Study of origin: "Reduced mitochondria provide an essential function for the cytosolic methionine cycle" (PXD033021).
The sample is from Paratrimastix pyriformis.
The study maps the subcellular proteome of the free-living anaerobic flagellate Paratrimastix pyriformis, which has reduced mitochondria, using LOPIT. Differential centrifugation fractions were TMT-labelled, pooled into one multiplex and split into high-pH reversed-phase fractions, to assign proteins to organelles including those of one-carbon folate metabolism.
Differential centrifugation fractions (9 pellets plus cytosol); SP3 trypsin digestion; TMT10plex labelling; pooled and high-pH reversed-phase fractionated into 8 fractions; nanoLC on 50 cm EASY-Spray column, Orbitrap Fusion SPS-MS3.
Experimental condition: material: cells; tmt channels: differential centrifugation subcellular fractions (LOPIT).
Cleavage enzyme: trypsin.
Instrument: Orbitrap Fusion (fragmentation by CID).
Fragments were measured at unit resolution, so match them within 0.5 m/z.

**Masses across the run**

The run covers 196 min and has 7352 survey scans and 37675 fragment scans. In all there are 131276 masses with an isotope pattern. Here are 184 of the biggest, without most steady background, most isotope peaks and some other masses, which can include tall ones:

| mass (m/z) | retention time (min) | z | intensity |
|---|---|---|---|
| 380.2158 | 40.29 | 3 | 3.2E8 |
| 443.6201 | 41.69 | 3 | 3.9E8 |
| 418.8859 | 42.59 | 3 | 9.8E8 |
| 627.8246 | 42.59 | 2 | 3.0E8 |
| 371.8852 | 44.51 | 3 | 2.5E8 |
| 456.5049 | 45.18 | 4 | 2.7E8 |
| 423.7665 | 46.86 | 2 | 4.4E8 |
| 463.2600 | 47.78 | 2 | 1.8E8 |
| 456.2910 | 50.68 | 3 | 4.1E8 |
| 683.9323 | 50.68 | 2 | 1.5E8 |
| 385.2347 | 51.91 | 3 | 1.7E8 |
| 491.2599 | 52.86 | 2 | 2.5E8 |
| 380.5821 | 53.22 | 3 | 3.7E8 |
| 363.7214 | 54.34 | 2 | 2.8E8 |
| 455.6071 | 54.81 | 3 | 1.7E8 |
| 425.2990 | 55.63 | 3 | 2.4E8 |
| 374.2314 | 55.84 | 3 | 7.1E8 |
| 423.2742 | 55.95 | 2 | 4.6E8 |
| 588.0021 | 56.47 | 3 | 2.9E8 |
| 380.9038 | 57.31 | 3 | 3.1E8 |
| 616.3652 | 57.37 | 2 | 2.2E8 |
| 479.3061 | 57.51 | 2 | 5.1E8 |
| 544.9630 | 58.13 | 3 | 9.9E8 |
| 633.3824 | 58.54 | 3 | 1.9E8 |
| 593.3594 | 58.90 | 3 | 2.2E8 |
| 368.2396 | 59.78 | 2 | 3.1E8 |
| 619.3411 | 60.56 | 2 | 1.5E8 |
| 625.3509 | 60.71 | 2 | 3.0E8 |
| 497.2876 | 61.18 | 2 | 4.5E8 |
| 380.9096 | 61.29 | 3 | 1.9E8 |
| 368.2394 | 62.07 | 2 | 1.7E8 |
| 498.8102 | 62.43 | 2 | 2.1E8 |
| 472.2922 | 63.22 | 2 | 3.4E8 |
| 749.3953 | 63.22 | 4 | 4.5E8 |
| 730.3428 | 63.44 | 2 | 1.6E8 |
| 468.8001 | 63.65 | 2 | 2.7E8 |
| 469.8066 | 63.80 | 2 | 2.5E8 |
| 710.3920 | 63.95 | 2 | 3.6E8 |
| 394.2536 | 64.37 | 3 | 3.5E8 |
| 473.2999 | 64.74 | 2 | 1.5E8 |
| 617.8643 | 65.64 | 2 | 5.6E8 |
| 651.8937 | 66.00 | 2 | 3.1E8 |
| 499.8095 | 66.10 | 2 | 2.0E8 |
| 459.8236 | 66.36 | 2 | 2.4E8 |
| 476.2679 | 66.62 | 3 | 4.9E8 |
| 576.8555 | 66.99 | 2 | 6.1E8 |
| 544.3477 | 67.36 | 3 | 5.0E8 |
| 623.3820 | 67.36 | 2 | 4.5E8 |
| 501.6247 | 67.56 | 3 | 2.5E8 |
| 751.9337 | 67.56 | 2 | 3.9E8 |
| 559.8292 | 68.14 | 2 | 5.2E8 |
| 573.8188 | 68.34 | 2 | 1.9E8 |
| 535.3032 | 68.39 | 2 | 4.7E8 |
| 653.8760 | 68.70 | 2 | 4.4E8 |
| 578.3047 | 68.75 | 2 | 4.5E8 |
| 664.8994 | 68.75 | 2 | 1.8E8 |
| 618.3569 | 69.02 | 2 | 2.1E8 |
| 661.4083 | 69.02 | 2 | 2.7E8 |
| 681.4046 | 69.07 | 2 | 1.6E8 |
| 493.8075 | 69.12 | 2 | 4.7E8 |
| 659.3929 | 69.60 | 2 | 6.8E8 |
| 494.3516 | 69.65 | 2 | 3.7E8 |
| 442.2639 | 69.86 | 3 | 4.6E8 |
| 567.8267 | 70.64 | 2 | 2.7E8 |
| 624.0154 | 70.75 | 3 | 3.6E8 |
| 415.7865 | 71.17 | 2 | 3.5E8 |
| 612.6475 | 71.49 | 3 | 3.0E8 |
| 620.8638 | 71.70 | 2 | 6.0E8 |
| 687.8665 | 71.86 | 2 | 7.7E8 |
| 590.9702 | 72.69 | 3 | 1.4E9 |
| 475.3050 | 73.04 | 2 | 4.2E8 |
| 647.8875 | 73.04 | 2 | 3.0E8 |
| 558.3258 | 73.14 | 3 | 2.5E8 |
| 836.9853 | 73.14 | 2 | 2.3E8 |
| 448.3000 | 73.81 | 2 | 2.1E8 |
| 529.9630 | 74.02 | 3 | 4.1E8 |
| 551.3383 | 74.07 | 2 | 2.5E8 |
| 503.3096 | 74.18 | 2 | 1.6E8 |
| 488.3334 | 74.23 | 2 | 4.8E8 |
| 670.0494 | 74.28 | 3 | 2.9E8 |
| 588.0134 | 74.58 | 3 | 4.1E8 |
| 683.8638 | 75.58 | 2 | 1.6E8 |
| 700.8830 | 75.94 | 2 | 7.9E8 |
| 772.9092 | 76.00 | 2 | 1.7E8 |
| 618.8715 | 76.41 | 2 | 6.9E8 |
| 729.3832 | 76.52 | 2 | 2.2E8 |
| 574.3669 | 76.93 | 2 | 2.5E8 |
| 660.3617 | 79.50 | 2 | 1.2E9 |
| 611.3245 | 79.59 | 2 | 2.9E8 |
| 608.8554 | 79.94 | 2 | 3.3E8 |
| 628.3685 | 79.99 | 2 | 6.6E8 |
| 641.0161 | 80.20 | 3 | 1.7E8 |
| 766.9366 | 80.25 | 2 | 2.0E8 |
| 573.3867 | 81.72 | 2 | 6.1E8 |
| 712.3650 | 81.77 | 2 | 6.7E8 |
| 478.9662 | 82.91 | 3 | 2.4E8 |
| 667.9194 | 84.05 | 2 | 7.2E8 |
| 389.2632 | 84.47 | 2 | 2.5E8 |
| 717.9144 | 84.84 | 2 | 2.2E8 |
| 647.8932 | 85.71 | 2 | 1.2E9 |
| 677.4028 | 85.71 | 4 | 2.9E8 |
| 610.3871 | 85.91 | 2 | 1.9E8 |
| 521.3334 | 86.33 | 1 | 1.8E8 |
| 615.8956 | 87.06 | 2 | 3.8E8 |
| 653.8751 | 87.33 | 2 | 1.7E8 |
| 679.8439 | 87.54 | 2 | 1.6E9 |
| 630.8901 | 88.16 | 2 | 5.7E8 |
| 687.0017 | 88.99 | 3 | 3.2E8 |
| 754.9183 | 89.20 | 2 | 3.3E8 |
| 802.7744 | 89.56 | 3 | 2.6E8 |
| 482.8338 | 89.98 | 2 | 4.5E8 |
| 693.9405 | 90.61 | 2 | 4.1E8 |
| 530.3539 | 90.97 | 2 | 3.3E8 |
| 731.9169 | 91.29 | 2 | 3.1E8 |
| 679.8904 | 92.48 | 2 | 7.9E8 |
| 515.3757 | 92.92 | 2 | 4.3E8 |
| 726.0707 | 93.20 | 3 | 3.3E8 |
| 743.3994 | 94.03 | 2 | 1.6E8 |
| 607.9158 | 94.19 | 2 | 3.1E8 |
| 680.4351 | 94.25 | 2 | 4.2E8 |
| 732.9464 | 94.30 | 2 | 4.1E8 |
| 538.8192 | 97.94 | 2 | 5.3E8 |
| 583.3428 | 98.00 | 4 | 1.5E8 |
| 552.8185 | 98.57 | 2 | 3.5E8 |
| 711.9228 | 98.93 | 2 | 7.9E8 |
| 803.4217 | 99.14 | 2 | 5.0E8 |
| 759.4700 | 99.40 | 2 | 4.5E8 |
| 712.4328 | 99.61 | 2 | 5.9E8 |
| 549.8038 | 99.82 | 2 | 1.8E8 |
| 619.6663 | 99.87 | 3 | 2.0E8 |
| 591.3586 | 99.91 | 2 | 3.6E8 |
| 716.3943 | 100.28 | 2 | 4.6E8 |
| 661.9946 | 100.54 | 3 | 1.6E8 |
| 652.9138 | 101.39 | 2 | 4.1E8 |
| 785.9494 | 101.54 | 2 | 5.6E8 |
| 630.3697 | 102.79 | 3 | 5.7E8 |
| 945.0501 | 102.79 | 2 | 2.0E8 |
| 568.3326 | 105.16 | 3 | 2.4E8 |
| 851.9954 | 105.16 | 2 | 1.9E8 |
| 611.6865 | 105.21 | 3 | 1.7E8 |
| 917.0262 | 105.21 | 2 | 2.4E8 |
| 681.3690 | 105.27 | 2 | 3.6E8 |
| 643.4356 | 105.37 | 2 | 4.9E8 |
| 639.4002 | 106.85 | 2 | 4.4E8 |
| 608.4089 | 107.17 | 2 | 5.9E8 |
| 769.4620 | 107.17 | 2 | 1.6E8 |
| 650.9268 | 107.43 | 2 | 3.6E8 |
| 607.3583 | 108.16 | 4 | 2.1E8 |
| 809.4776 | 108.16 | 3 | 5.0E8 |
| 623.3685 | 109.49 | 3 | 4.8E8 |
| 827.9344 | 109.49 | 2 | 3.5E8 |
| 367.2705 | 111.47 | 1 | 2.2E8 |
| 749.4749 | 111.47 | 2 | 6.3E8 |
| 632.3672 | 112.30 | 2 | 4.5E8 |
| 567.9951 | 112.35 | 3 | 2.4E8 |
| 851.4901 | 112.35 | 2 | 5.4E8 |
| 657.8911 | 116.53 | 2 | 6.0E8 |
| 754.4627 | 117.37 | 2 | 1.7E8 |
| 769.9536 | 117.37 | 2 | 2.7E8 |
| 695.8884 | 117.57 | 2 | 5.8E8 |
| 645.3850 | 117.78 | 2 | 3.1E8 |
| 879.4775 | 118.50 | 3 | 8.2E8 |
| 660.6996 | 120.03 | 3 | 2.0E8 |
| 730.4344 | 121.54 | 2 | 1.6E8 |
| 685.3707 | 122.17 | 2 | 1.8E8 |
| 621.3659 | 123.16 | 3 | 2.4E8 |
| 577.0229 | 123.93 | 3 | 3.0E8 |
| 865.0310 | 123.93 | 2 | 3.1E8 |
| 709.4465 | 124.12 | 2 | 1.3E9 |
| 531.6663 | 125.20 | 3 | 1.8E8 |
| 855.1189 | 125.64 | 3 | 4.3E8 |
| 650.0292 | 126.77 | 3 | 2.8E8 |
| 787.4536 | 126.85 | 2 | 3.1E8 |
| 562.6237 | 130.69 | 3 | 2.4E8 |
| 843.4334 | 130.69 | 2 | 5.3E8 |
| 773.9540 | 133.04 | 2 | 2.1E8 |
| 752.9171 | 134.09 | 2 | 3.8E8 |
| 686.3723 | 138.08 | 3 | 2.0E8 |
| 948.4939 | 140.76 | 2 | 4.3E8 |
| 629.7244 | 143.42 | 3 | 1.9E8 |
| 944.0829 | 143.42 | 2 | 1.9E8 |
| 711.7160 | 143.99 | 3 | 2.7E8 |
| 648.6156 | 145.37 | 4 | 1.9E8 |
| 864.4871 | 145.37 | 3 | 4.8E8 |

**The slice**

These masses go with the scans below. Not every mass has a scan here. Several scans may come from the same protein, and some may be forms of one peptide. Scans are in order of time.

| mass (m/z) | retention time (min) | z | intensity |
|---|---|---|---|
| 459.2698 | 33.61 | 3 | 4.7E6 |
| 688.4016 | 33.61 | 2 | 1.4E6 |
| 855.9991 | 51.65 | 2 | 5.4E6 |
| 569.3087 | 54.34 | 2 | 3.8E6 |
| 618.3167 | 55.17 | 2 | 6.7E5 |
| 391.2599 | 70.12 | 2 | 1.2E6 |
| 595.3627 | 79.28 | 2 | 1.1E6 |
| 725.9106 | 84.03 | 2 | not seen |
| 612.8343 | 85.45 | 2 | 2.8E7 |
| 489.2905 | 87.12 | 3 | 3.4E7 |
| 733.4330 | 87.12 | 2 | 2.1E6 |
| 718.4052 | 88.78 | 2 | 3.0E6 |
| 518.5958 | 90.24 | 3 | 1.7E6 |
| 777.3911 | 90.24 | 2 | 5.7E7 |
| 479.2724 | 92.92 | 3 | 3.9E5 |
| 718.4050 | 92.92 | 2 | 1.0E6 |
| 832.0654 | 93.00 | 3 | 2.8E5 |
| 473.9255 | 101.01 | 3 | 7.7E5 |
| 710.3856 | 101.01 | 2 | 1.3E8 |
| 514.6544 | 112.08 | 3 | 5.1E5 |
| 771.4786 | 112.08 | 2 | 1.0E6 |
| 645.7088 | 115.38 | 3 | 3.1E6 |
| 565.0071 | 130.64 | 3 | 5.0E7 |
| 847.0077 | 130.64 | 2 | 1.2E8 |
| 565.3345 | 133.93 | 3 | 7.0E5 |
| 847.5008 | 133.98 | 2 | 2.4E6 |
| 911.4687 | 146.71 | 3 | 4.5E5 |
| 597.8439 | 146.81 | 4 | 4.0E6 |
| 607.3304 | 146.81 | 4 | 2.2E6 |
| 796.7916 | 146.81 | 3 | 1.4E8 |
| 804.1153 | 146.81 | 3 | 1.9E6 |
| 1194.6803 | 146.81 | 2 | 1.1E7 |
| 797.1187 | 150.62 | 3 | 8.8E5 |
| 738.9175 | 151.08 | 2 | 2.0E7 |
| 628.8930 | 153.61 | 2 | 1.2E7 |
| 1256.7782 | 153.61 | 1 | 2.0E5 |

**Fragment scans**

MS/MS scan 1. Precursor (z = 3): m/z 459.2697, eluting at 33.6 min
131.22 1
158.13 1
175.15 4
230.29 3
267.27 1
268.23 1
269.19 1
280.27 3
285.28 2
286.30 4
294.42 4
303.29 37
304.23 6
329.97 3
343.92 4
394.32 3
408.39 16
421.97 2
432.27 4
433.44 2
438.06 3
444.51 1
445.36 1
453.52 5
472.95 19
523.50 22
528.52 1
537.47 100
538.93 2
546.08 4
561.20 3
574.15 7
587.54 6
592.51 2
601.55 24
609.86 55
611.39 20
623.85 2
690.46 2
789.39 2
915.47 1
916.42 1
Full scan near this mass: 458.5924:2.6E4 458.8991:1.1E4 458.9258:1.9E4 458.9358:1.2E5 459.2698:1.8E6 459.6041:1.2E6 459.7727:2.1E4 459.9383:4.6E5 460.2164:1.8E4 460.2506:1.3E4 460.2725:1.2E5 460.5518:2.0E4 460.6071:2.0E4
Rank 1: (+229.16)-K(+229.16)VEEEQR - very high, 99%
Source protein: Calnexin 1 (PAPYR_8154, A0ABQ8UFE8)
Identified fragments: {"175.15": "y1", "285.28": "y2-18", "286.30": "y2-17", "294.42": "b1^2+", "303.29": "y2", "343.92": "b2^2+", "408.39": "b3^2+", "432.27": "y3", "433.44": "y3 M+1", "453.52": "prec-18^3+", "472.95": "b4^2+", "537.47": "b5^2+", "561.20": "y4", "587.54": "b1", "601.55": "b6^2+", "789.39": "y6"}

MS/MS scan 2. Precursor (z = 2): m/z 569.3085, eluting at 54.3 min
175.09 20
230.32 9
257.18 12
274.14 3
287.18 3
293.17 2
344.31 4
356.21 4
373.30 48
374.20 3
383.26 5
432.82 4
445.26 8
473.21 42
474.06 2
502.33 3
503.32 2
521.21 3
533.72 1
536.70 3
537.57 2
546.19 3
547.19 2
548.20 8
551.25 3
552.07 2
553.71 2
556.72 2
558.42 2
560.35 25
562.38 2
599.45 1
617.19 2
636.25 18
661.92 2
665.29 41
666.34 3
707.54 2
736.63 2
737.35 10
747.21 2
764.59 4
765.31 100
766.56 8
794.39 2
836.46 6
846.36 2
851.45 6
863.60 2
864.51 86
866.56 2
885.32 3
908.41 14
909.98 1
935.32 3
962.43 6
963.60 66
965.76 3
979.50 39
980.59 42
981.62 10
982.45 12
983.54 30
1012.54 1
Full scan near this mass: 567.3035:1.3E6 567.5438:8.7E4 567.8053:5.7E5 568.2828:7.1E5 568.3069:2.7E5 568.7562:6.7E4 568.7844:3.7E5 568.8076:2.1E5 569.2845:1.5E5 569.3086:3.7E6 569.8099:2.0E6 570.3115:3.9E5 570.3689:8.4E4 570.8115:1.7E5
Rank 1: (+229.16)-GGEYEVVR - very high, 99%
Source protein: Trehalase (PAPYR_6111, A0ABQ8UFV5)
Identified fragments: {"175.09": "y1", "257.18": "y2-17", "274.14": "y2", "287.18": "b1", "344.31": "b2", "356.21": "y3-17", "373.30": "y3", "374.20": "y3 M+1", "445.26": "a3", "473.21": "b3", "474.06": "b3 M+1", "502.33": "y4", "560.35": "prec-18^2+", "636.25": "b4", "665.29": "y5", "666.34": "y5 M+1", "737.35": "a5", "765.31": "b5", "794.39": "y6", "836.46": "a6", "846.36": "b6-18", "851.45": "y7", "864.51": "b6", "963.60": "b7"}

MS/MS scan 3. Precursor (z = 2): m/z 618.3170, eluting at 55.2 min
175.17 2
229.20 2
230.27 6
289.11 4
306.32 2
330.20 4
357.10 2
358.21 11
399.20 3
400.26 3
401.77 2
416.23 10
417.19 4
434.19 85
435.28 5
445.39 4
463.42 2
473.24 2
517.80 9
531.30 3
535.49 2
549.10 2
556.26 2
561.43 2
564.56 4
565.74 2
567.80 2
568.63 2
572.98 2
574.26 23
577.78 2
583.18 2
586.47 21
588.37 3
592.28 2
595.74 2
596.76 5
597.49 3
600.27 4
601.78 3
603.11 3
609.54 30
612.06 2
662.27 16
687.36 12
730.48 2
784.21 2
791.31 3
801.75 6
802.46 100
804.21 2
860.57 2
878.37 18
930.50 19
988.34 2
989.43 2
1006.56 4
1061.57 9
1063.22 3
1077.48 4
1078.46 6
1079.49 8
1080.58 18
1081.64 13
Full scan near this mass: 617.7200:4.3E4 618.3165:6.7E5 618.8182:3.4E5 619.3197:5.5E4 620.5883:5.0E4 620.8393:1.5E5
Rank 1: (+229.16)-QSELDQMR - very high, 99%
Source protein: Uncharacterized protein (PAPYR_10203, A0ABQ8U6J1)
Identified fragments: {"175.17": "y1", "289.11": "y2-17", "330.20": "a1", "358.21": "b1", "416.23": "y3-18", "434.19": "y3", "435.28": "y3 M+1", "445.39": "b2", "531.30": "y4-18", "556.26": "b3-18", "574.26": "b3", "609.54": "prec-18^2+", "662.27": "y5", "687.36": "b4", "791.31": "y6", "802.46": "b5", "878.37": "y7", "930.50": "b6", "1061.57": "b7"}

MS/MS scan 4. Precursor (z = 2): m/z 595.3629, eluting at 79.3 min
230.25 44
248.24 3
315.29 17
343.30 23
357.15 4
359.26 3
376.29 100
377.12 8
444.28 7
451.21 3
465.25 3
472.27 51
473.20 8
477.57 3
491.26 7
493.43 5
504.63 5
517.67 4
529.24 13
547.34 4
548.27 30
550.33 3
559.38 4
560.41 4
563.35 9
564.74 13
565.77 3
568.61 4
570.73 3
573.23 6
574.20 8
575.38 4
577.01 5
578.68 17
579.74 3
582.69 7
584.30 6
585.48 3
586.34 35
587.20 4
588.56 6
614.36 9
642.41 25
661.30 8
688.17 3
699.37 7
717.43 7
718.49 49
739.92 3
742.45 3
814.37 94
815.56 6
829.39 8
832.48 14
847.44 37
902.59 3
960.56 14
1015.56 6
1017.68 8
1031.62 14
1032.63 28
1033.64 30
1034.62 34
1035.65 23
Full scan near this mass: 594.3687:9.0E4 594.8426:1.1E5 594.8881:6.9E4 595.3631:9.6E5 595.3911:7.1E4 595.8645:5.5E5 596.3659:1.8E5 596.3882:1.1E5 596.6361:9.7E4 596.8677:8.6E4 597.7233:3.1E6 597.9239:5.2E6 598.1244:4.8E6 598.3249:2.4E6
Rank 1: (+229.16)-IEGIGDK(+229.16) - very high, 99%
Source protein: Trehalase (PAPYR_6111, A0ABQ8UFV5)
Identified fragments: {"315.29": "a1", "343.30": "b1", "359.26": "y1-17", "376.29": "y1", "377.12": "y1 M+1", "444.28": "a2", "472.27": "b2", "491.26": "y2", "529.24": "b3", "548.27": "y3", "586.34": "prec-18^2+", "614.36": "a4", "642.41": "b4", "661.30": "y4", "699.37": "b5", "718.49": "y5", "814.37": "b6", "815.56": "b6 M+1", "829.39": "y6-18", "847.44": "y6"}

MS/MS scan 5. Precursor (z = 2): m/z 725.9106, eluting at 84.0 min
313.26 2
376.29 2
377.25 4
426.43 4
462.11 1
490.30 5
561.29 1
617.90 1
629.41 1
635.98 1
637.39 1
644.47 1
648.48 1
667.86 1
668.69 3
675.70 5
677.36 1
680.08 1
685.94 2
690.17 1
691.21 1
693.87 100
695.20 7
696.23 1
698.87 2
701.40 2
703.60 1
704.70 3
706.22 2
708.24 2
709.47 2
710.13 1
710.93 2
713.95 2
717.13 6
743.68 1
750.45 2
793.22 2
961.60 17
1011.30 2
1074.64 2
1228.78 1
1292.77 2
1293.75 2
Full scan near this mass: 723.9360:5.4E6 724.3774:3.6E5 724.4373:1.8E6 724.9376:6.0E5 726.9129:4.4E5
Rank 1: (+229.16)-M(+15.99)IPNPNYK(+229.16) - high, 95%
Source protein: Calnexin 1 (PAPYR_8154, A0ABQ8UFE8)
Identified fragments: {"376.29": "y1", "377.25": "b1", "490.30": "b2", "701.40": "b4", "717.13": "prec-18^2+", "750.45": "y4", "961.60": "y6", "1074.64": "y7"}

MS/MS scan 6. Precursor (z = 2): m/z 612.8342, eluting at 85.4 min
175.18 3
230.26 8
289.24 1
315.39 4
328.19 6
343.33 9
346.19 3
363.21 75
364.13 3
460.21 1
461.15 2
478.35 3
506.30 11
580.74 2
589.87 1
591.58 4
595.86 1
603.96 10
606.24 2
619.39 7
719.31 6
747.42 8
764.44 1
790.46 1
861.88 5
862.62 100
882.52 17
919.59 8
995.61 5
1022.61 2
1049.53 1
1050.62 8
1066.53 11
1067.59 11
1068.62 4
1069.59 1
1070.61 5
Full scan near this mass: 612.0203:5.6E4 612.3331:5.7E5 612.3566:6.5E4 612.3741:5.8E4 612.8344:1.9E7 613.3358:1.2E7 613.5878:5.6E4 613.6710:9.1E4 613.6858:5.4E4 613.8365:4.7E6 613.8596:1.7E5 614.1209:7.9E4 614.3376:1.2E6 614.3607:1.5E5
Rank 1: (+229.16)-LYLQDGMR - very high, 99%
Source protein: Calnexin 1 (PAPYR_8154, A0ABQ8UFE8)
Identified fragments: {"175.18": "y1", "315.39": "a1", "343.33": "b1", "346.19": "y3-17", "363.21": "y3", "364.13": "y3 M+1", "460.21": "y4-18", "461.15": "y4-17", "506.30": "b2", "591.58": "a3", "603.96": "prec-18^2+", "606.24": "y5", "619.39": "b3", "719.31": "y6", "747.42": "b4", "862.62": "b5", "882.52": "y7", "919.59": "b6", "1022.61": "a7", "1050.62": "b7"}

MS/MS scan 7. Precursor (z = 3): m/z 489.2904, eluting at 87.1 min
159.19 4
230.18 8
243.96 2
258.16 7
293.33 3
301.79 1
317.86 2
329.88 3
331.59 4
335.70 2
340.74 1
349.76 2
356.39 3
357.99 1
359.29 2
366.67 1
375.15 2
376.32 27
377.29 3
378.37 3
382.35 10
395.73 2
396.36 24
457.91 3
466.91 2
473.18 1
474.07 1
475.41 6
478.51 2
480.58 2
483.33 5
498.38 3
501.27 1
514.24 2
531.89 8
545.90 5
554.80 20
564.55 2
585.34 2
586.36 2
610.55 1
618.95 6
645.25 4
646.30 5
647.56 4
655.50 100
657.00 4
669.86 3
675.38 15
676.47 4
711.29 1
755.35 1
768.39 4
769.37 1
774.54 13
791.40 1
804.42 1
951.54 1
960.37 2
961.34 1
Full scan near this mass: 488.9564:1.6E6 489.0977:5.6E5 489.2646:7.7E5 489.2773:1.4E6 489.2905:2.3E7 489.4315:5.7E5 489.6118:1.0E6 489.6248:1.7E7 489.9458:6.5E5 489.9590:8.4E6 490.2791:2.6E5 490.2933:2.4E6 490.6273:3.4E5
Rank 1: (+229.16)-ERFEWLK(+229.16) - very high, 98%
Source protein: Trehalase (PAPYR_6111, A0ABQ8UFV5)
Identified fragments: {"159.19": "imm. W", "258.16": "b2^2+", "376.32": "y1", "377.29": "y1 M+1", "396.36": "b4^2+", "498.38": "b2-17", "554.80": "y6^2+", "675.38": "y3", "676.47": "y3 M+1", "774.54": "b4-17"}

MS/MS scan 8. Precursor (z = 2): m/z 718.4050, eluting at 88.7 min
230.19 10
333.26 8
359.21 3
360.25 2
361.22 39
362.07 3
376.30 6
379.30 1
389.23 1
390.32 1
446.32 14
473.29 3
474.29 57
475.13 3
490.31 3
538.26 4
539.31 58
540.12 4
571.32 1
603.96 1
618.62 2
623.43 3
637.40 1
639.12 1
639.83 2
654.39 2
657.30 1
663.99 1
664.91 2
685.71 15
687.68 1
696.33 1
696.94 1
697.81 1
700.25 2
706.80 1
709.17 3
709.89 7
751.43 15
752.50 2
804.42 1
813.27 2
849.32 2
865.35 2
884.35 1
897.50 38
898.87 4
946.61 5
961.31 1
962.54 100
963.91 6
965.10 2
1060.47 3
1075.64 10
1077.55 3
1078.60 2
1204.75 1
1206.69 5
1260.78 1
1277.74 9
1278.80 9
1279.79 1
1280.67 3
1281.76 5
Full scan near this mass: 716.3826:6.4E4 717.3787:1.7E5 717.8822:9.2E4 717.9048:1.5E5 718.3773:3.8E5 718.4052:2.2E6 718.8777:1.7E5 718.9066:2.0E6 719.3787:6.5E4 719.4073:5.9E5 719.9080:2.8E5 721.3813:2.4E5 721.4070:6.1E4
Rank 1: (+229.16)-MIPNPN(+0.98)YK(+229.16) - very high, 99%
Source protein: Calnexin 1 (PAPYR_8154, A0ABQ8UFE8)
Identified fragments: {"333.26": "a1", "359.21": "y1-17", "361.22": "b1", "362.07": "b1 M+1", "376.30": "y1", "446.32": "a2", "474.29": "b2", "475.13": "b2 M+1", "538.26": "y7^2+", "539.31": "y2", "540.12": "y2 M+1", "654.39": "y3", "751.43": "y4", "752.50": "y4 M+1", "865.35": "y5", "897.50": "b6", "962.54": "y6", "1060.47": "b7", "1075.64": "y7"}

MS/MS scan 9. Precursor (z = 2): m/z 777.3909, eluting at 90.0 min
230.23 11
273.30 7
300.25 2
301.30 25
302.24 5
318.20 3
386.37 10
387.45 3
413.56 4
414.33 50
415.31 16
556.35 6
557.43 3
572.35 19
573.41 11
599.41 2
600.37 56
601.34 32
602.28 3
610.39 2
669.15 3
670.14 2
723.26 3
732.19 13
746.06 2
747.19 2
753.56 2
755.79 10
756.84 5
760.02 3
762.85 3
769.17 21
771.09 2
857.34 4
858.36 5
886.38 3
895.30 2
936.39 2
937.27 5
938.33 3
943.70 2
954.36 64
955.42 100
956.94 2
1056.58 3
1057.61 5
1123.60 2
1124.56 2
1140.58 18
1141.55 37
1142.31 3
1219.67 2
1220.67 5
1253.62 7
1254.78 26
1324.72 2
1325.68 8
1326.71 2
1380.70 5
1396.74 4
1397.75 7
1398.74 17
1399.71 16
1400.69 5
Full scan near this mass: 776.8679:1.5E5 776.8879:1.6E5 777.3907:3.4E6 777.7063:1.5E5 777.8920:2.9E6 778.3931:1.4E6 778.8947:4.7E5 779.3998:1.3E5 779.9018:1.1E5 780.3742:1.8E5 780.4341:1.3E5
Rank 1: (+229.16)-ALWPSTGNYC(+57.02)R - very high, 99%
Source protein: Trehalase (PAPYR_6111, A0ABQ8UFV5)
Identified fragments: {"273.30": "a1", "301.30": "b1", "318.20": "y2-17", "386.37": "a2", "414.33": "b2", "415.31": "b2 M+1", "572.35": "a3", "600.37": "b3", "857.34": "y7", "936.39": "y8-18", "954.36": "y8", "1056.58": "b8", "1140.58": "y9", "1219.67": "b9", "1253.62": "y10"}

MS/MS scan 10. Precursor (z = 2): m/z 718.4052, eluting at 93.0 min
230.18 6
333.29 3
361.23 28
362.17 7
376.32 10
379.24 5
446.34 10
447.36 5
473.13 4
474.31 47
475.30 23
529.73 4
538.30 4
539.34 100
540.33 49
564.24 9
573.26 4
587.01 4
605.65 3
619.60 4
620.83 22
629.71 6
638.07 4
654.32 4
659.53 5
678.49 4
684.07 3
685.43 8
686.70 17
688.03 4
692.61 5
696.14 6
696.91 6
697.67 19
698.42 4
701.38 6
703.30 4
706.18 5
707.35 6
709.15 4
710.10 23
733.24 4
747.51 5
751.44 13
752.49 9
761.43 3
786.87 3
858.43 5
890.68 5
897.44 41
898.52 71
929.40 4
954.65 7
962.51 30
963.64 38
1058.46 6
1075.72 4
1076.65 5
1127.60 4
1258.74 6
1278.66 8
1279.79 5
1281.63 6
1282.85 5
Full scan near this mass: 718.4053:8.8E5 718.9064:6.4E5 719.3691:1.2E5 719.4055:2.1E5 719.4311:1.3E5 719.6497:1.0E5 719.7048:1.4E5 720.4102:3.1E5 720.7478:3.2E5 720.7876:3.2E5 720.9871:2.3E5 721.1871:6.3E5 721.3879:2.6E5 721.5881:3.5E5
Same precursor as scan 8, but 4 min later. Recurring here: that scan's b6, y1, y2, y3, y4, y6, y7 and y7^2+.
Rank 1: (+229.16)-MIPNPN(+0.98)YK(+229.16) - very high, 99%
Source protein: Calnexin 1 (PAPYR_8154, A0ABQ8UFE8)
Identified fragments: {"333.29": "a1", "361.23": "b1", "362.17": "b1 M+1", "376.32": "y1", "446.34": "a2", "474.31": "b2", "538.30": "y7^2+", "539.34": "y2", "654.32": "y3", "685.43": "b4", "751.44": "y4", "897.44": "b6", "962.51": "y6", "1075.72": "y7"}

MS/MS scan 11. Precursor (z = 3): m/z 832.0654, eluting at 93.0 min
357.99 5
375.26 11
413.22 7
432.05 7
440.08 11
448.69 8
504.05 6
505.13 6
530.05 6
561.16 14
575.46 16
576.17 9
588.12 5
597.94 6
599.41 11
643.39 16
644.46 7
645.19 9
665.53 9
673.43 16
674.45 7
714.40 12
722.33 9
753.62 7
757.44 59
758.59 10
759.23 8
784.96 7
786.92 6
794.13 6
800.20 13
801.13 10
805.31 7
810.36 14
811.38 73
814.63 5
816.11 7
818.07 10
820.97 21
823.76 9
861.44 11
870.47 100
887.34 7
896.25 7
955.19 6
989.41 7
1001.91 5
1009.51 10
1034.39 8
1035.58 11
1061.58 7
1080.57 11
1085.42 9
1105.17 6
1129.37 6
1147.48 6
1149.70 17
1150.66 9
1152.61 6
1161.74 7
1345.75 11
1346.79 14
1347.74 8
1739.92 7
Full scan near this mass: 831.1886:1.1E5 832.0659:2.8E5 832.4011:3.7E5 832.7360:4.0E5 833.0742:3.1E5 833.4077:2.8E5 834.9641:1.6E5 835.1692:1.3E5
Rank 1: (+229.16)-VGAGEAM(+15.99)QC(+57.02)PTLFENGFGAHR - very high, 99%
Source protein: Trehalase (PAPYR_6111, A0ABQ8UFV5)
Identified fragments: {"440.08": "y4", "575.46": "b9^2+", "643.39": "b5", "665.53": "b11-18^2+", "673.43": "y12^2+", "714.40": "b6", "753.62": "y13^2+", "861.44": "b7", "870.47": "y8-17", "887.34": "y8", "989.41": "b8", "1034.39": "y9", "1147.48": "y10", "1149.70": "b9", "1150.66": "b9 M+1", "1345.75": "y12"}

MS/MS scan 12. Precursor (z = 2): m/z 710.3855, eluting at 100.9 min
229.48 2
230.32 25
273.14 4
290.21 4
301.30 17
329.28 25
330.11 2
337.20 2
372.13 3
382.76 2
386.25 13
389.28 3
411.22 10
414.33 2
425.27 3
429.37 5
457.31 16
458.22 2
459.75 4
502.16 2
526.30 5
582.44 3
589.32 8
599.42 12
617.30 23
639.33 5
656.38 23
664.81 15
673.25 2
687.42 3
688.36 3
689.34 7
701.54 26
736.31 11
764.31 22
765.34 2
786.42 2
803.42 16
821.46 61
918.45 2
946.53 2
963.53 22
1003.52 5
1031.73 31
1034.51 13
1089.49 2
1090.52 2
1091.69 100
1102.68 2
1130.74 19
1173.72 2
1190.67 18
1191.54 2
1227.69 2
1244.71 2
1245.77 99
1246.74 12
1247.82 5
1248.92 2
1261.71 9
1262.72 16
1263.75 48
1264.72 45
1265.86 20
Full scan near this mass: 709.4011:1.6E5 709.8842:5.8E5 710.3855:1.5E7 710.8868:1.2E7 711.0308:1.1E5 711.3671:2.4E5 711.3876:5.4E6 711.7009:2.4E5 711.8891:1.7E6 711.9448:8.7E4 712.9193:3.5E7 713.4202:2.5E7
Rank 1: (+229.16)-VGAC(+57.02)FGPLVDR - very high, 99%
Source protein: Trehalase (PAPYR_6111, A0ABQ8UFV5)
Identified fragments: {"273.14": "y2-17", "290.21": "y2", "301.30": "a1", "329.28": "b1", "372.13": "y3-17", "386.25": "b2", "389.28": "y3", "429.37": "a3", "457.31": "b3", "458.22": "b3 M+1", "582.44": "y5-17", "589.32": "a4", "599.42": "y5 or b4-18", "617.30": "b4", "639.33": "y6-17", "656.38": "y6", "701.54": "prec-18^2+", "764.31": "b5", "765.34": "b5 M+1", "803.42": "y7 or b6-18", "821.46": "b6", "918.45": "b7", "946.53": "y8-17", "963.53": "y8", "1003.52": "a8", "1031.73": "b8", "1034.51": "y9", "1091.69": "y10", "1102.68": "a9", "1130.74": "b9", "1227.69": "b10-18", "1245.77": "b10", "1246.74": "b10 M+1"}

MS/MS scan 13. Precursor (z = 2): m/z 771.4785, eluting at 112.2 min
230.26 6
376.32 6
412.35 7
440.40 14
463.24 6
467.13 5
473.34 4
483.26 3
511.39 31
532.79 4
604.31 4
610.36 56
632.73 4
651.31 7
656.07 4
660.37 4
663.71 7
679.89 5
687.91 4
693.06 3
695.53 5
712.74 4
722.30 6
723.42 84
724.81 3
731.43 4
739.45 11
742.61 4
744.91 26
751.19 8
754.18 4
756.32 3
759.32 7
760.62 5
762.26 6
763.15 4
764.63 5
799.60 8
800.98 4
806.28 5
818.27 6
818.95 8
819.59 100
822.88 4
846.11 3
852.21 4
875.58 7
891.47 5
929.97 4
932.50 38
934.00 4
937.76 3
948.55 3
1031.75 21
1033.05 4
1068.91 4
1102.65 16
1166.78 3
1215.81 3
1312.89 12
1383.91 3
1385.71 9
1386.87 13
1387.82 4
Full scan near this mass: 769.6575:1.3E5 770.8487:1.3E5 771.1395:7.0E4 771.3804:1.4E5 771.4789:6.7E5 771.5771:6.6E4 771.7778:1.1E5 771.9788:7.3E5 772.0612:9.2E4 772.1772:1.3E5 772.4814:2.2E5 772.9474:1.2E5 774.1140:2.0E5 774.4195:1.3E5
Rank 1: (+229.16)-PIAVLPAGMSK(+229.16) - very high, 99%
Source protein: Trehalase (PAPYR_6111, A0ABQ8UFV5)
Identified fragments: {"376.32": "y1", "412.35": "a2", "440.40": "b2", "463.24": "y2", "483.26": "a3", "511.39": "b3", "610.36": "b4", "651.31": "y4", "695.53": "a5", "722.30": "y5", "723.42": "b5", "819.59": "y6", "891.47": "b7", "932.50": "y7", "948.55": "b8", "1031.75": "y8", "1102.65": "y9", "1166.78": "b10", "1215.81": "y10"}

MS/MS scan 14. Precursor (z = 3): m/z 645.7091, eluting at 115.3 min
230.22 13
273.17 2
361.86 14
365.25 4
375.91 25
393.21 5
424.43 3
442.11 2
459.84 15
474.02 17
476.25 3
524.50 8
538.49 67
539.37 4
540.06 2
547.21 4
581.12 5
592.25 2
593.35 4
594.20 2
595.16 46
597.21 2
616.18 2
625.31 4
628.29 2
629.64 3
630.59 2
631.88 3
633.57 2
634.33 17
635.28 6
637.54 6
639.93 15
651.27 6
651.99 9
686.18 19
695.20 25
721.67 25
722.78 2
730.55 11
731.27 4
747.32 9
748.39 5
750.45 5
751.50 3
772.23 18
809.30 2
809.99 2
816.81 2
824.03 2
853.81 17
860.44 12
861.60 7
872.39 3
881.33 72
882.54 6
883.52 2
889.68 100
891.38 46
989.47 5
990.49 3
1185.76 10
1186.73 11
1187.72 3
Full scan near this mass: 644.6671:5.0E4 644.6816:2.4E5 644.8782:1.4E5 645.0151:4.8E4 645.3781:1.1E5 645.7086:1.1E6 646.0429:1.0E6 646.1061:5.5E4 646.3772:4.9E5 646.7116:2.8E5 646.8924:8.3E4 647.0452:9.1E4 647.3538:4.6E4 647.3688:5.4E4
Rank 1: (+229.16)-YK(+229.16)PVEILSAWDR - very high, 99%
Source protein: Trehalase (PAPYR_6111, A0ABQ8UFV5)
Identified fragments: {"375.91": "b2^2+", "393.21": "b1", "424.43": "b3^2+", "474.02": "b4^2+", "476.25": "y3", "538.49": "b5^2+", "547.21": "y4", "593.35": "y10^2+", "595.16": "b6^2+", "634.33": "y5", "635.28": "y5 M+1", "639.93": "prec-18^3+", "686.18": "b8-18^2+", "695.20": "b8^2+", "721.67": "b9-18^2+", "730.55": "b9^2+", "747.32": "y6", "748.39": "y6 M+1", "750.45": "b2", "751.50": "b2 M+1", "772.23": "y11^2+", "860.44": "y7", "861.60": "y7 M+1", "881.33": "b11^2+", "989.47": "y8", "990.49": "y8 M+1", "1185.76": "y10"}

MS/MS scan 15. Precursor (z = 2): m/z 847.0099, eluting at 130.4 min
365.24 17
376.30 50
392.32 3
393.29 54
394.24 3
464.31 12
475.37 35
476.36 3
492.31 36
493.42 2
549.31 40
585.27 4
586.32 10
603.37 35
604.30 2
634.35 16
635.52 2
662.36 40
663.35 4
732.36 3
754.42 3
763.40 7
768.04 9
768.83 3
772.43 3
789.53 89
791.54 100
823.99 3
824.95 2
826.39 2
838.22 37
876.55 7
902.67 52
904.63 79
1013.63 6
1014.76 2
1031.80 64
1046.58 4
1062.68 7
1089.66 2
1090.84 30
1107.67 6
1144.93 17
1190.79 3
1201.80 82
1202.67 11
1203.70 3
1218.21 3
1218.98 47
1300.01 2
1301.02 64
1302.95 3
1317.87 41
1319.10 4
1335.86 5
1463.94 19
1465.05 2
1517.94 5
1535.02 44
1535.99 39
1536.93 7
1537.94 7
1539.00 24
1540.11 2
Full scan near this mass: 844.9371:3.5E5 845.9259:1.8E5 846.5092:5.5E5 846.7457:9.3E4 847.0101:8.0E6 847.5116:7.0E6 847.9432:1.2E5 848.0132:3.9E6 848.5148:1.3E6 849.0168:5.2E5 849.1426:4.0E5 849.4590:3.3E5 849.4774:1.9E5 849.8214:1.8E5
Rank 1: (+229.16)-YVGIEIWQVK(+229.16) - very high, 99%
Source protein: Calnexin 1 (PAPYR_8154, A0ABQ8UFE8)
Identified fragments: {"365.24": "a1", "376.30": "y1", "393.29": "b1", "394.24": "b1 M+1", "464.31": "a2", "475.37": "y2", "476.36": "y2 M+1", "492.31": "b2", "493.42": "b2 M+1", "549.31": "b3", "586.32": "y3-17", "603.37": "y3", "604.30": "y3 M+1", "634.35": "a4", "662.36": "b4", "663.35": "b4 M+1", "772.43": "y4-17", "789.53": "y4", "791.54": "b5", "838.22": "prec-18^2+", "876.55": "a6", "902.67": "y5", "904.63": "b6", "1013.63": "y6-18", "1031.80": "y6", "1062.68": "a7", "1090.84": "b7", "1144.93": "y7", "1190.79": "a8", "1201.80": "y8", "1202.67": "y8 M+1", "1218.98": "b8", "1301.02": "y9", "1317.87": "b9"}

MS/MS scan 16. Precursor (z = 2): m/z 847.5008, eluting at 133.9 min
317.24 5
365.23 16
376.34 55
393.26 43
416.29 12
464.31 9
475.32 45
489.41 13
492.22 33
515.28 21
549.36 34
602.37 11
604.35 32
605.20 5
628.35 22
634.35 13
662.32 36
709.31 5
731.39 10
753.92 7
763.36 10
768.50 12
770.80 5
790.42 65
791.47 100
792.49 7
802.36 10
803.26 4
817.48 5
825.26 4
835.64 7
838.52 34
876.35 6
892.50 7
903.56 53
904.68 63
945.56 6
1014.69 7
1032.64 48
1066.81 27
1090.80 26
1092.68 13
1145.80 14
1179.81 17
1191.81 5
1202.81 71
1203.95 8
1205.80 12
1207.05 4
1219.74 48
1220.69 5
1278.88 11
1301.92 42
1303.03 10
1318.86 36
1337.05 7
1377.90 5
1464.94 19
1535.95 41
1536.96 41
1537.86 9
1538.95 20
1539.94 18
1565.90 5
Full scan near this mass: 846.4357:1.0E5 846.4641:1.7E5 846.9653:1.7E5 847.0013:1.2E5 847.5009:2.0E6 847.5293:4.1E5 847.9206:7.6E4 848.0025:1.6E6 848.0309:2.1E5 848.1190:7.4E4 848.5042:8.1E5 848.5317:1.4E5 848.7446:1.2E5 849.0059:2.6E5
Relative to scan 15, the neutral mass is about 0.98 Da heavier. Recurring here: that scan's b2, b3, b4, b5, b6, b7, y1 and y2.
Rank 1: (+229.16)-YVGIEIWQ(+0.98)VK(+229.16) - very high, 99%
Source protein: Calnexin 1 (PAPYR_8154, A0ABQ8UFE8)
Identified fragments: {"365.23": "a1", "376.34": "y1", "393.26": "b1", "464.31": "a2", "475.32": "y2", "492.22": "b2", "549.36": "b3", "604.35": "y3", "605.20": "y3 M+1", "634.35": "a4", "662.32": "b4", "790.42": "y4", "791.47": "b5", "792.49": "b5 M+1", "838.52": "prec-18^2+", "903.56": "y5", "904.68": "b6", "1014.69": "y6-18", "1032.64": "y6", "1090.80": "b7", "1145.80": "y7", "1191.81": "a8", "1202.81": "y8", "1203.95": "y8 M+1", "1219.74": "b8", "1220.69": "b8 M+1", "1301.92": "y9", "1303.03": "y9 M+1", "1318.86": "b9"}

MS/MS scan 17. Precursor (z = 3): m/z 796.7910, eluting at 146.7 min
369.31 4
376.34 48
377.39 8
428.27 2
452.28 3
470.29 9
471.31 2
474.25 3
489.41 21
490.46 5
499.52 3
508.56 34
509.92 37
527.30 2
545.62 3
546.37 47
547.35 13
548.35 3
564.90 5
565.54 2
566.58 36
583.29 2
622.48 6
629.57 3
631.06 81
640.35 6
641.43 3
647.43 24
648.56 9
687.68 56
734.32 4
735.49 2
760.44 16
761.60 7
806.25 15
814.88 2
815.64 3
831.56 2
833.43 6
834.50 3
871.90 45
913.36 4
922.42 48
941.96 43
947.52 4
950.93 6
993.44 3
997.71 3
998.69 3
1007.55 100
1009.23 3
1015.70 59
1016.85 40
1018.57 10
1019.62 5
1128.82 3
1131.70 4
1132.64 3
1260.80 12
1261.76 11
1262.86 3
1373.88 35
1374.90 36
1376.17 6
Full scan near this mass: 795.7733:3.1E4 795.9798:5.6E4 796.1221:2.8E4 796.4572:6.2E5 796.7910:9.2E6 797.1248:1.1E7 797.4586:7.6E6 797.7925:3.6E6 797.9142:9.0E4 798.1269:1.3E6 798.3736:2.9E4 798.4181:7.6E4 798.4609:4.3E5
Rank 1: (+229.16)-GGGFGEVNALEIPSAITGIK(+229.16) - very high, 99%
Source protein: Trehalase (PAPYR_6111, A0ABQ8UFV5)
Identified fragments: {"376.34": "y1", "377.39": "y1 M+1", "489.41": "y2", "490.46": "y2 M+1", "508.56": "y8^2+", "509.92": "b9^2+", "546.37": "y3", "547.35": "y3 M+1", "564.90": "y9^2+", "566.58": "b10^2+", "631.06": "b11^2+", "647.43": "y4", "648.56": "y4 M+1", "687.68": "b12^2+", "734.32": "b6", "735.49": "b6 M+1", "760.44": "y5", "761.60": "y5 M+1", "806.25": "b15-18^2+", "814.88": "b15^2+", "831.56": "y6", "833.43": "b7", "834.50": "b7 M+1", "871.90": "b16^2+", "922.42": "b17^2+", "947.52": "b8", "997.71": "y8-18", "1015.70": "y8", "1016.85": "y8 M+1", "1018.57": "b9", "1019.62": "b9 M+1", "1128.82": "y9", "1131.70": "b10", "1132.64": "b10 M+1", "1260.80": "b11", "1261.76": "b11 M+1", "1373.88": "b12", "1374.90": "b12 M+1"}

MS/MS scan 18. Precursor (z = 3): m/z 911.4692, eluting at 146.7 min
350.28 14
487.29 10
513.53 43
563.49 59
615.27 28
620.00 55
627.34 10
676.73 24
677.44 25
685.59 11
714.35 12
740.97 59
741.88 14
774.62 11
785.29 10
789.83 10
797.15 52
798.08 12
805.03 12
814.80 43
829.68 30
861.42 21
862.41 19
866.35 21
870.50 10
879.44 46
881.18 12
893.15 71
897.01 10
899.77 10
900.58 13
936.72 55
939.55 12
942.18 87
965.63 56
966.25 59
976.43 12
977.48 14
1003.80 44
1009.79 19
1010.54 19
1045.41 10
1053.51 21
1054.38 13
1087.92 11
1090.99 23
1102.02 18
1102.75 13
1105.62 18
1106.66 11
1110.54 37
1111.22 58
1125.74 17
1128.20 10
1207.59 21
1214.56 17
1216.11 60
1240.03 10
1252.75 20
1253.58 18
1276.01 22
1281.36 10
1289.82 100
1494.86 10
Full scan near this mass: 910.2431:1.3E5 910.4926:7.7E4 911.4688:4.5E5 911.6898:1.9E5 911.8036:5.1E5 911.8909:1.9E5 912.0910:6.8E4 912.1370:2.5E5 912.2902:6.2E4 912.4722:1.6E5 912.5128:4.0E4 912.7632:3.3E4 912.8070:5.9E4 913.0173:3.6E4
Rank 1: (+229.16)-TRPDEVVVLNQFEDFSNPLFH - very high, 99%
Source protein: Trehalase (PAPYR_6111, A0ABQ8UFV5)
Identified fragments: {"350.28": "b4^2+", "487.29": "b2", "513.53": "y4", "563.49": "b8^2+", "620.00": "b9^2+", "627.34": "y5", "714.35": "y6", "740.97": "b11^2+", "814.80": "b12^2+", "861.42": "y7", "879.44": "b13^2+", "936.72": "b14^2+", "976.43": "y8", "1053.51": "b16^2+", "1105.62": "y9", "1106.66": "y9 M+1", "1110.54": "b17^2+", "1125.74": "b8", "1216.11": "b19^2+", "1252.75": "y10", "1253.58": "y10 M+1", "1494.86": "y12"}

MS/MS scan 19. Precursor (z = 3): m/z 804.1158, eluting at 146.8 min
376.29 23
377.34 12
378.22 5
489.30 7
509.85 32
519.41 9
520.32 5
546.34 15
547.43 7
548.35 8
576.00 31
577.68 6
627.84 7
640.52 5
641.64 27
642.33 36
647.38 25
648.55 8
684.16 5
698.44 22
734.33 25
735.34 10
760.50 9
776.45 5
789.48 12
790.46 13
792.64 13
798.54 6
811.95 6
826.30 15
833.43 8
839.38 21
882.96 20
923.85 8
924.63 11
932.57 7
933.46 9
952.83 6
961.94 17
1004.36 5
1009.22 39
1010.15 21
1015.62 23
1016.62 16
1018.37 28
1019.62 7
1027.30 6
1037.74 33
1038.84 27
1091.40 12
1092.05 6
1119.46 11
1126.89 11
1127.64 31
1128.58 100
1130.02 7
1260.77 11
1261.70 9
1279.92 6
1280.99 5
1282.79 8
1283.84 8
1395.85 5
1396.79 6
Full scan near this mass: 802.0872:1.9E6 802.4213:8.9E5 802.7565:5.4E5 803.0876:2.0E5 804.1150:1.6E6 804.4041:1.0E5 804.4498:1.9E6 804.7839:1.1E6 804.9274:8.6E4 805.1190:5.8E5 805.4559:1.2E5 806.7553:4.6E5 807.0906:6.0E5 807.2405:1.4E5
Against scan 17, this peptide measures about 21.97 Da heavier. The peaks in common include that scan's b9^2+, y1, y2, y3, y4, y5, y8 and y9. Shifted by that mass, divided by the ion's charge: scan 17's b11^2+ to 641.64, b12^2+ to 698.44, b15^2+ to 826.30, b17^2+ to 933.46.
Rank 1: (+229.16)-GGGFGEVNALEIPSAITGIK(+229.16), carrying a sodium ion in place of a proton (+21.982 Da) at an undetermined site - high, 90%
Source protein: Trehalase (PAPYR_6111, A0ABQ8UFV5)
Identified fragments: {"376.29": "y1", "489.30": "y2", "509.85": "b9^2+", "546.34": "y3", "548.35": "b4", "640.52": "y10^2+", "641.64": "b11^2+", "647.38": "y4", "648.55": "y4 M+1", "698.44": "b12^2+", "734.33": "b6", "735.34": "b6 M+1", "760.50": "y5", "789.48": "y13^2+", "790.46": "b14^2+", "826.30": "b15^2+", "833.43": "b7", "839.38": "y14^2+", "933.46": "b17^2+", "961.94": "b18^2+", "1009.22": "b19-18^2+", "1015.62": "y8", "1016.62": "y8 M+1", "1018.37": "b9 or b19^2+", "1128.58": "y9"}

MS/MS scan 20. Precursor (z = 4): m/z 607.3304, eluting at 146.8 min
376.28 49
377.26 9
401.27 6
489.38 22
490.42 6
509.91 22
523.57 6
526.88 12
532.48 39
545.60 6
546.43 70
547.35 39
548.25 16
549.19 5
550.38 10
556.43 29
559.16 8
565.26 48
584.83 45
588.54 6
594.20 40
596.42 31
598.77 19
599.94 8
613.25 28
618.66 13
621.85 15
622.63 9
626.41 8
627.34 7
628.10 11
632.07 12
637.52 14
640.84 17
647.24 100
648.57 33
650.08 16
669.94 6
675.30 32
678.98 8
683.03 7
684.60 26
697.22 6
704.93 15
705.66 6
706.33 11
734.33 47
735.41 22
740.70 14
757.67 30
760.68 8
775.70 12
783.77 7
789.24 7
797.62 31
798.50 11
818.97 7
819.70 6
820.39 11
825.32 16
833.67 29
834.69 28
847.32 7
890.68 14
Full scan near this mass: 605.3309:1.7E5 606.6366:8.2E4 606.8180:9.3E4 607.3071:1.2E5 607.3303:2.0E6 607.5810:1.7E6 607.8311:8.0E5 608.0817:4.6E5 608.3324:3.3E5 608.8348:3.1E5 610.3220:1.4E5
Against scan 17, the neutral mass is about 37.94 Da heavier. Recurring here: scan 17's b6, y1, y2 and y3. Shifted by that mass, divided by the ion's charge: scan 17's b11^2+ to 650.08, b12^2+ to 706.33, b16^2+ to 890.68.
Rank 1: (+229.16)-GGGFGEVNALEIPSAITGIK(+229.16) plus a calcium ion in place of two protons (+37.947 Da), site not determined - high, 90%
Source protein: Trehalase (PAPYR_6111, A0ABQ8UFV5)
Identified fragments: {"376.28": "y1", "377.26": "y1 M+1", "401.27": "b3", "489.38": "y2", "490.42": "y2 M+1", "546.43": "y3", "640.84": "b11-18^2+", "648.57": "y10^2+", "650.08": "b11^2+", "704.93": "y11^2+", "706.33": "b12^2+", "734.33": "b6", "735.41": "b6 M+1", "740.70": "y12^2+", "797.62": "y13^2+", "890.68": "b16^2+"}

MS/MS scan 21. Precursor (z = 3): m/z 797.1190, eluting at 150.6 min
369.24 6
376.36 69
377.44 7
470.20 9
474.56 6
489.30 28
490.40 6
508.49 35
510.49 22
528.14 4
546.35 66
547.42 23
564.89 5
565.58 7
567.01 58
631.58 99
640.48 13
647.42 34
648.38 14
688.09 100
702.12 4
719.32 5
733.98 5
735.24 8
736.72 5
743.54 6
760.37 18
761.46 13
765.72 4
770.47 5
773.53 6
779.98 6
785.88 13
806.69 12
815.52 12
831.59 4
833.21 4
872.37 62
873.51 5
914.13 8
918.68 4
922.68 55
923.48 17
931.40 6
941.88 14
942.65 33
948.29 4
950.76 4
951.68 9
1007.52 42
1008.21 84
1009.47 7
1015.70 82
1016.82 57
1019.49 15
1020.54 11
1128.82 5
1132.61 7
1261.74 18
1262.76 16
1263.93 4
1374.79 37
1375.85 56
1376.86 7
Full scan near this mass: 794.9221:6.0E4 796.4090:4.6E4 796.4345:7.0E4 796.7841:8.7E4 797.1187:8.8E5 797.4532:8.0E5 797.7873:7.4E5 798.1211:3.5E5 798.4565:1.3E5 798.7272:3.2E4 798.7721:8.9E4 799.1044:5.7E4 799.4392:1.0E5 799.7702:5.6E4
Compared with scan 17, the neutral mass is about 0.98 Da heavier. Recurring here: scan 17's y3, y4, y5, y6, y8, y8^2+, y9 and y9^2+.
Rank 1: (+229.16)-GGGFGEVN(+0.98)ALEIPSAITGIK(+229.16) - moderate, 75%
Source protein: Trehalase (PAPYR_6111, A0ABQ8UFV5), if the peptide is right
Identified fragments: {"376.36": "y1", "377.44": "y1 M+1", "489.30": "y2", "490.40": "y2 M+1", "508.49": "y8^2+", "510.49": "b9^2+", "546.35": "y3", "547.42": "y3 M+1", "564.89": "y9^2+", "567.01": "b10^2+", "631.58": "b11^2+", "647.42": "y4", "648.38": "y4 M+1", "688.09": "b12^2+", "743.54": "y5-17", "760.37": "y5", "779.98": "b14^2+", "806.69": "b15-18^2+", "815.52": "b15^2+ or b7-18", "831.59": "y6", "872.37": "b16^2+", "918.68": "y7", "922.68": "b17^2+", "931.40": "b8-17", "941.88": "b18-18^2+", "948.29": "b8", "1007.52": "b19^2+", "1015.70": "y8", "1016.82": "y8 M+1", "1019.49": "b9", "1020.54": "b9 M+1", "1128.82": "y9", "1132.61": "b10", "1261.74": "b11", "1262.76": "b11 M+1", "1374.79": "b12"}

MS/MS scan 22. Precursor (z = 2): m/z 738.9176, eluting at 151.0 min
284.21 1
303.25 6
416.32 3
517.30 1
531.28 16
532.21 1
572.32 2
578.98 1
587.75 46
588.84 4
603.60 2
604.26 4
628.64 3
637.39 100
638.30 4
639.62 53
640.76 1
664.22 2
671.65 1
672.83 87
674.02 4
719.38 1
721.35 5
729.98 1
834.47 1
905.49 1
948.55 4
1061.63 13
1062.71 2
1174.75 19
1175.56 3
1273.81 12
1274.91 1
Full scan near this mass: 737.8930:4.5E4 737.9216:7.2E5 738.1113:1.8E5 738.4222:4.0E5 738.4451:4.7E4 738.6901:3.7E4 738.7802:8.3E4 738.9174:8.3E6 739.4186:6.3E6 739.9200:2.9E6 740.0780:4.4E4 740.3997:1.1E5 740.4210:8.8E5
Rank 1: (+229.16)-AGTIFDNIIVAN - high, 90%
Source protein: Calnexin 1 (PAPYR_8154, A0ABQ8UFE8)
Identified fragments: {"303.25": "y3", "416.32": "y4", "834.47": "b6", "948.55": "b7", "1061.63": "b8", "1062.71": "b8 M+1", "1174.75": "b9", "1175.56": "b9 M+1", "1273.81": "b10", "1274.91": "b10 M+1"}

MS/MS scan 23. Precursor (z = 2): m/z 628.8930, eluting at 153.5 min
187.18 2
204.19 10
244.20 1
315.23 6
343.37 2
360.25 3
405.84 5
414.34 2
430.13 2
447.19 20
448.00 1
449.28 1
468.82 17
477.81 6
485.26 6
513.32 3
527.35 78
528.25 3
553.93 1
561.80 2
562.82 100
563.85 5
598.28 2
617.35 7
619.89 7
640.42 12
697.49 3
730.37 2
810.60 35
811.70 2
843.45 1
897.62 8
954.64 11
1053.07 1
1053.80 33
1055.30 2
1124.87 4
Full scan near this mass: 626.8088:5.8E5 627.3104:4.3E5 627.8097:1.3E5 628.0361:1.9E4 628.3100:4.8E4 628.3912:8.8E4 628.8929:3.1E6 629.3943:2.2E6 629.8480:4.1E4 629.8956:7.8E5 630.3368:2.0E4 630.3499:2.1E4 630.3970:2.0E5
Rank 1: (+229.16)-LALLGISGVAN - very high, 99%
Source protein: Trehalase (PAPYR_6111, A0ABQ8UFV5)
Identified fragments: {"204.19": "y2", "315.23": "a1", "360.25": "y4", "414.34": "b2", "447.19": "y5", "448.00": "y5 M+1", "527.35": "b3", "528.25": "b3 M+1", "617.35": "y7", "619.89": "prec-18^2+", "640.42": "b4", "697.49": "b5", "730.37": "y8", "810.60": "b6", "811.70": "b6 M+1", "897.62": "b7", "954.64": "b8", "1053.80": "b9", "1124.87": "b10"}

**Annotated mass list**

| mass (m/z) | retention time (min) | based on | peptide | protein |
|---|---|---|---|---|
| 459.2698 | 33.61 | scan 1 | (+229.16)-K(+229.16)VEEEQR | Calnexin 1 (A0ABQ8UFE8) |
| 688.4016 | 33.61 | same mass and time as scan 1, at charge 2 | (+229.16)-K(+229.16)VEEEQR | Calnexin 1 (A0ABQ8UFE8) |
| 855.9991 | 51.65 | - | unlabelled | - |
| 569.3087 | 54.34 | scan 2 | (+229.16)-GGEYEVVR | Trehalase (A0ABQ8UFV5) |
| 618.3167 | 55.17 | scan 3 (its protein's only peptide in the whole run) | (+229.16)-QSELDQMR | Uncharacterized protein (A0ABQ8U6J1) (rests on one peptide) |
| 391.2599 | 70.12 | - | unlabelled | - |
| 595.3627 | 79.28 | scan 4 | (+229.16)-IEGIGDK(+229.16) | Trehalase (A0ABQ8UFV5) |
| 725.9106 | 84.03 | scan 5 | (+229.16)-M(+15.99)IPNPNYK(+229.16) | Calnexin 1 (A0ABQ8UFE8) |
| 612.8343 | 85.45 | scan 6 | (+229.16)-LYLQDGMR | Calnexin 1 (A0ABQ8UFE8) |
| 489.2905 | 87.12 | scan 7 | (+229.16)-ERFEWLK(+229.16) | Trehalase (A0ABQ8UFV5) |
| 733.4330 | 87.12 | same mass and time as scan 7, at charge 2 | (+229.16)-ERFEWLK(+229.16) | Trehalase (A0ABQ8UFV5) |
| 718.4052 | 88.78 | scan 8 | (+229.16)-MIPNPN(+0.98)YK(+229.16) | Calnexin 1 (A0ABQ8UFE8) |
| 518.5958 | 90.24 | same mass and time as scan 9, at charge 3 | (+229.16)-ALWPSTGNYC(+57.02)R | Trehalase (A0ABQ8UFV5) |
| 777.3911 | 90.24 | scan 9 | (+229.16)-ALWPSTGNYC(+57.02)R | Trehalase (A0ABQ8UFV5) |
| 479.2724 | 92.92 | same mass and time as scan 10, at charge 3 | (+229.16)-MIPNPN(+0.98)YK(+229.16) | Calnexin 1 (A0ABQ8UFE8) |
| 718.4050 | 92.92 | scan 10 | (+229.16)-MIPNPN(+0.98)YK(+229.16) | Calnexin 1 (A0ABQ8UFE8) |
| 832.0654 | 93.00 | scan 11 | (+229.16)-VGAGEAM(+15.99)QC(+57.02)PTLFENGFGAHR | Trehalase (A0ABQ8UFV5) |
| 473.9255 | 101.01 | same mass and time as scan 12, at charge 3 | (+229.16)-VGAC(+57.02)FGPLVDR | Trehalase (A0ABQ8UFV5) |
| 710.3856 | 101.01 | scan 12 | (+229.16)-VGAC(+57.02)FGPLVDR | Trehalase (A0ABQ8UFV5) |
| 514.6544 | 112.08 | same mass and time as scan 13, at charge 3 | (+229.16)-PIAVLPAGMSK(+229.16) | Trehalase (A0ABQ8UFV5) |
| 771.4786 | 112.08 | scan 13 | (+229.16)-PIAVLPAGMSK(+229.16) | Trehalase (A0ABQ8UFV5) |
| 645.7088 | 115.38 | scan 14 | (+229.16)-YK(+229.16)PVEILSAWDR | Trehalase (A0ABQ8UFV5) |
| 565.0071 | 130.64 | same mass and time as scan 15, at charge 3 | (+229.16)-YVGIEIWQVK(+229.16) | Calnexin 1 (A0ABQ8UFE8) |
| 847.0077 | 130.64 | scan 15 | (+229.16)-YVGIEIWQVK(+229.16) | Calnexin 1 (A0ABQ8UFE8) |
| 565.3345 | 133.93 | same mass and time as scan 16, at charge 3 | (+229.16)-YVGIEIWQ(+0.98)VK(+229.16) | Calnexin 1 (A0ABQ8UFE8) |
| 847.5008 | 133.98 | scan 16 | (+229.16)-YVGIEIWQ(+0.98)VK(+229.16) | Calnexin 1 (A0ABQ8UFE8) |
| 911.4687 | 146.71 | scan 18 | (+229.16)-TRPDEVVVLNQFEDFSNPLFH | Trehalase (A0ABQ8UFV5) |
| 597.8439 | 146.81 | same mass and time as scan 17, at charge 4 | (+229.16)-GGGFGEVNALEIPSAITGIK(+229.16) | Trehalase (A0ABQ8UFV5) |
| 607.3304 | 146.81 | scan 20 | (+229.16)-GGGFGEVNALEIPSAITGIK(+229.16) with a calcium ion in place of two protons (+37.947 Da); the site is not settled | Trehalase (A0ABQ8UFV5) |
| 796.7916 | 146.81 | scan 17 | (+229.16)-GGGFGEVNALEIPSAITGIK(+229.16) | Trehalase (A0ABQ8UFV5) |
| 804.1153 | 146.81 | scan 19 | (+229.16)-GGGFGEVNALEIPSAITGIK(+229.16), carrying a sodium ion in place of a proton (+21.982 Da) at an undetermined site | Trehalase (A0ABQ8UFV5) |
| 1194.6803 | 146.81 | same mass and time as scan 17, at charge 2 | (+229.16)-GGGFGEVNALEIPSAITGIK(+229.16) | Trehalase (A0ABQ8UFV5) |
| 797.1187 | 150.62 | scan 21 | (+229.16)-GGGFGEVN(+0.98)ALEIPSAITGIK(+229.16) (uncertain) | Trehalase (A0ABQ8UFV5), if the peptide is right |
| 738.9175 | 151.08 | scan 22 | (+229.16)-AGTIFDNIIVAN | Calnexin 1 (A0ABQ8UFE8) |
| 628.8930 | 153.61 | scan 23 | (+229.16)-LALLGISGVAN | Trehalase (A0ABQ8UFV5) |
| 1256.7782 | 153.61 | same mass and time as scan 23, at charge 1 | (+229.16)-LALLGISGVAN | Trehalase (A0ABQ8UFV5) |

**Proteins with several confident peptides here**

- Scans 1, 5, 6, 8, 10, 15, 16 and 22: 5 peptides of Calnexin 1 (PAPYR_8154, A0ABQ8UFE8). These scans cover residues 318-325, 344-373 and 406-412 of its 877 residues.
- Scans 2, 4, 7, 9, 11, 12, 13, 14, 17, 18, 19, 20 and 23: 11 peptides of Trehalase (PAPYR_6111, A0ABQ8UFV5). These scans cover residues 113-124, 534-541, 645-664, 682-692, 705-715, 728-745, 774-794, 844-871 and 922-932 of its 1071 residues. Scan 21 may belong here too.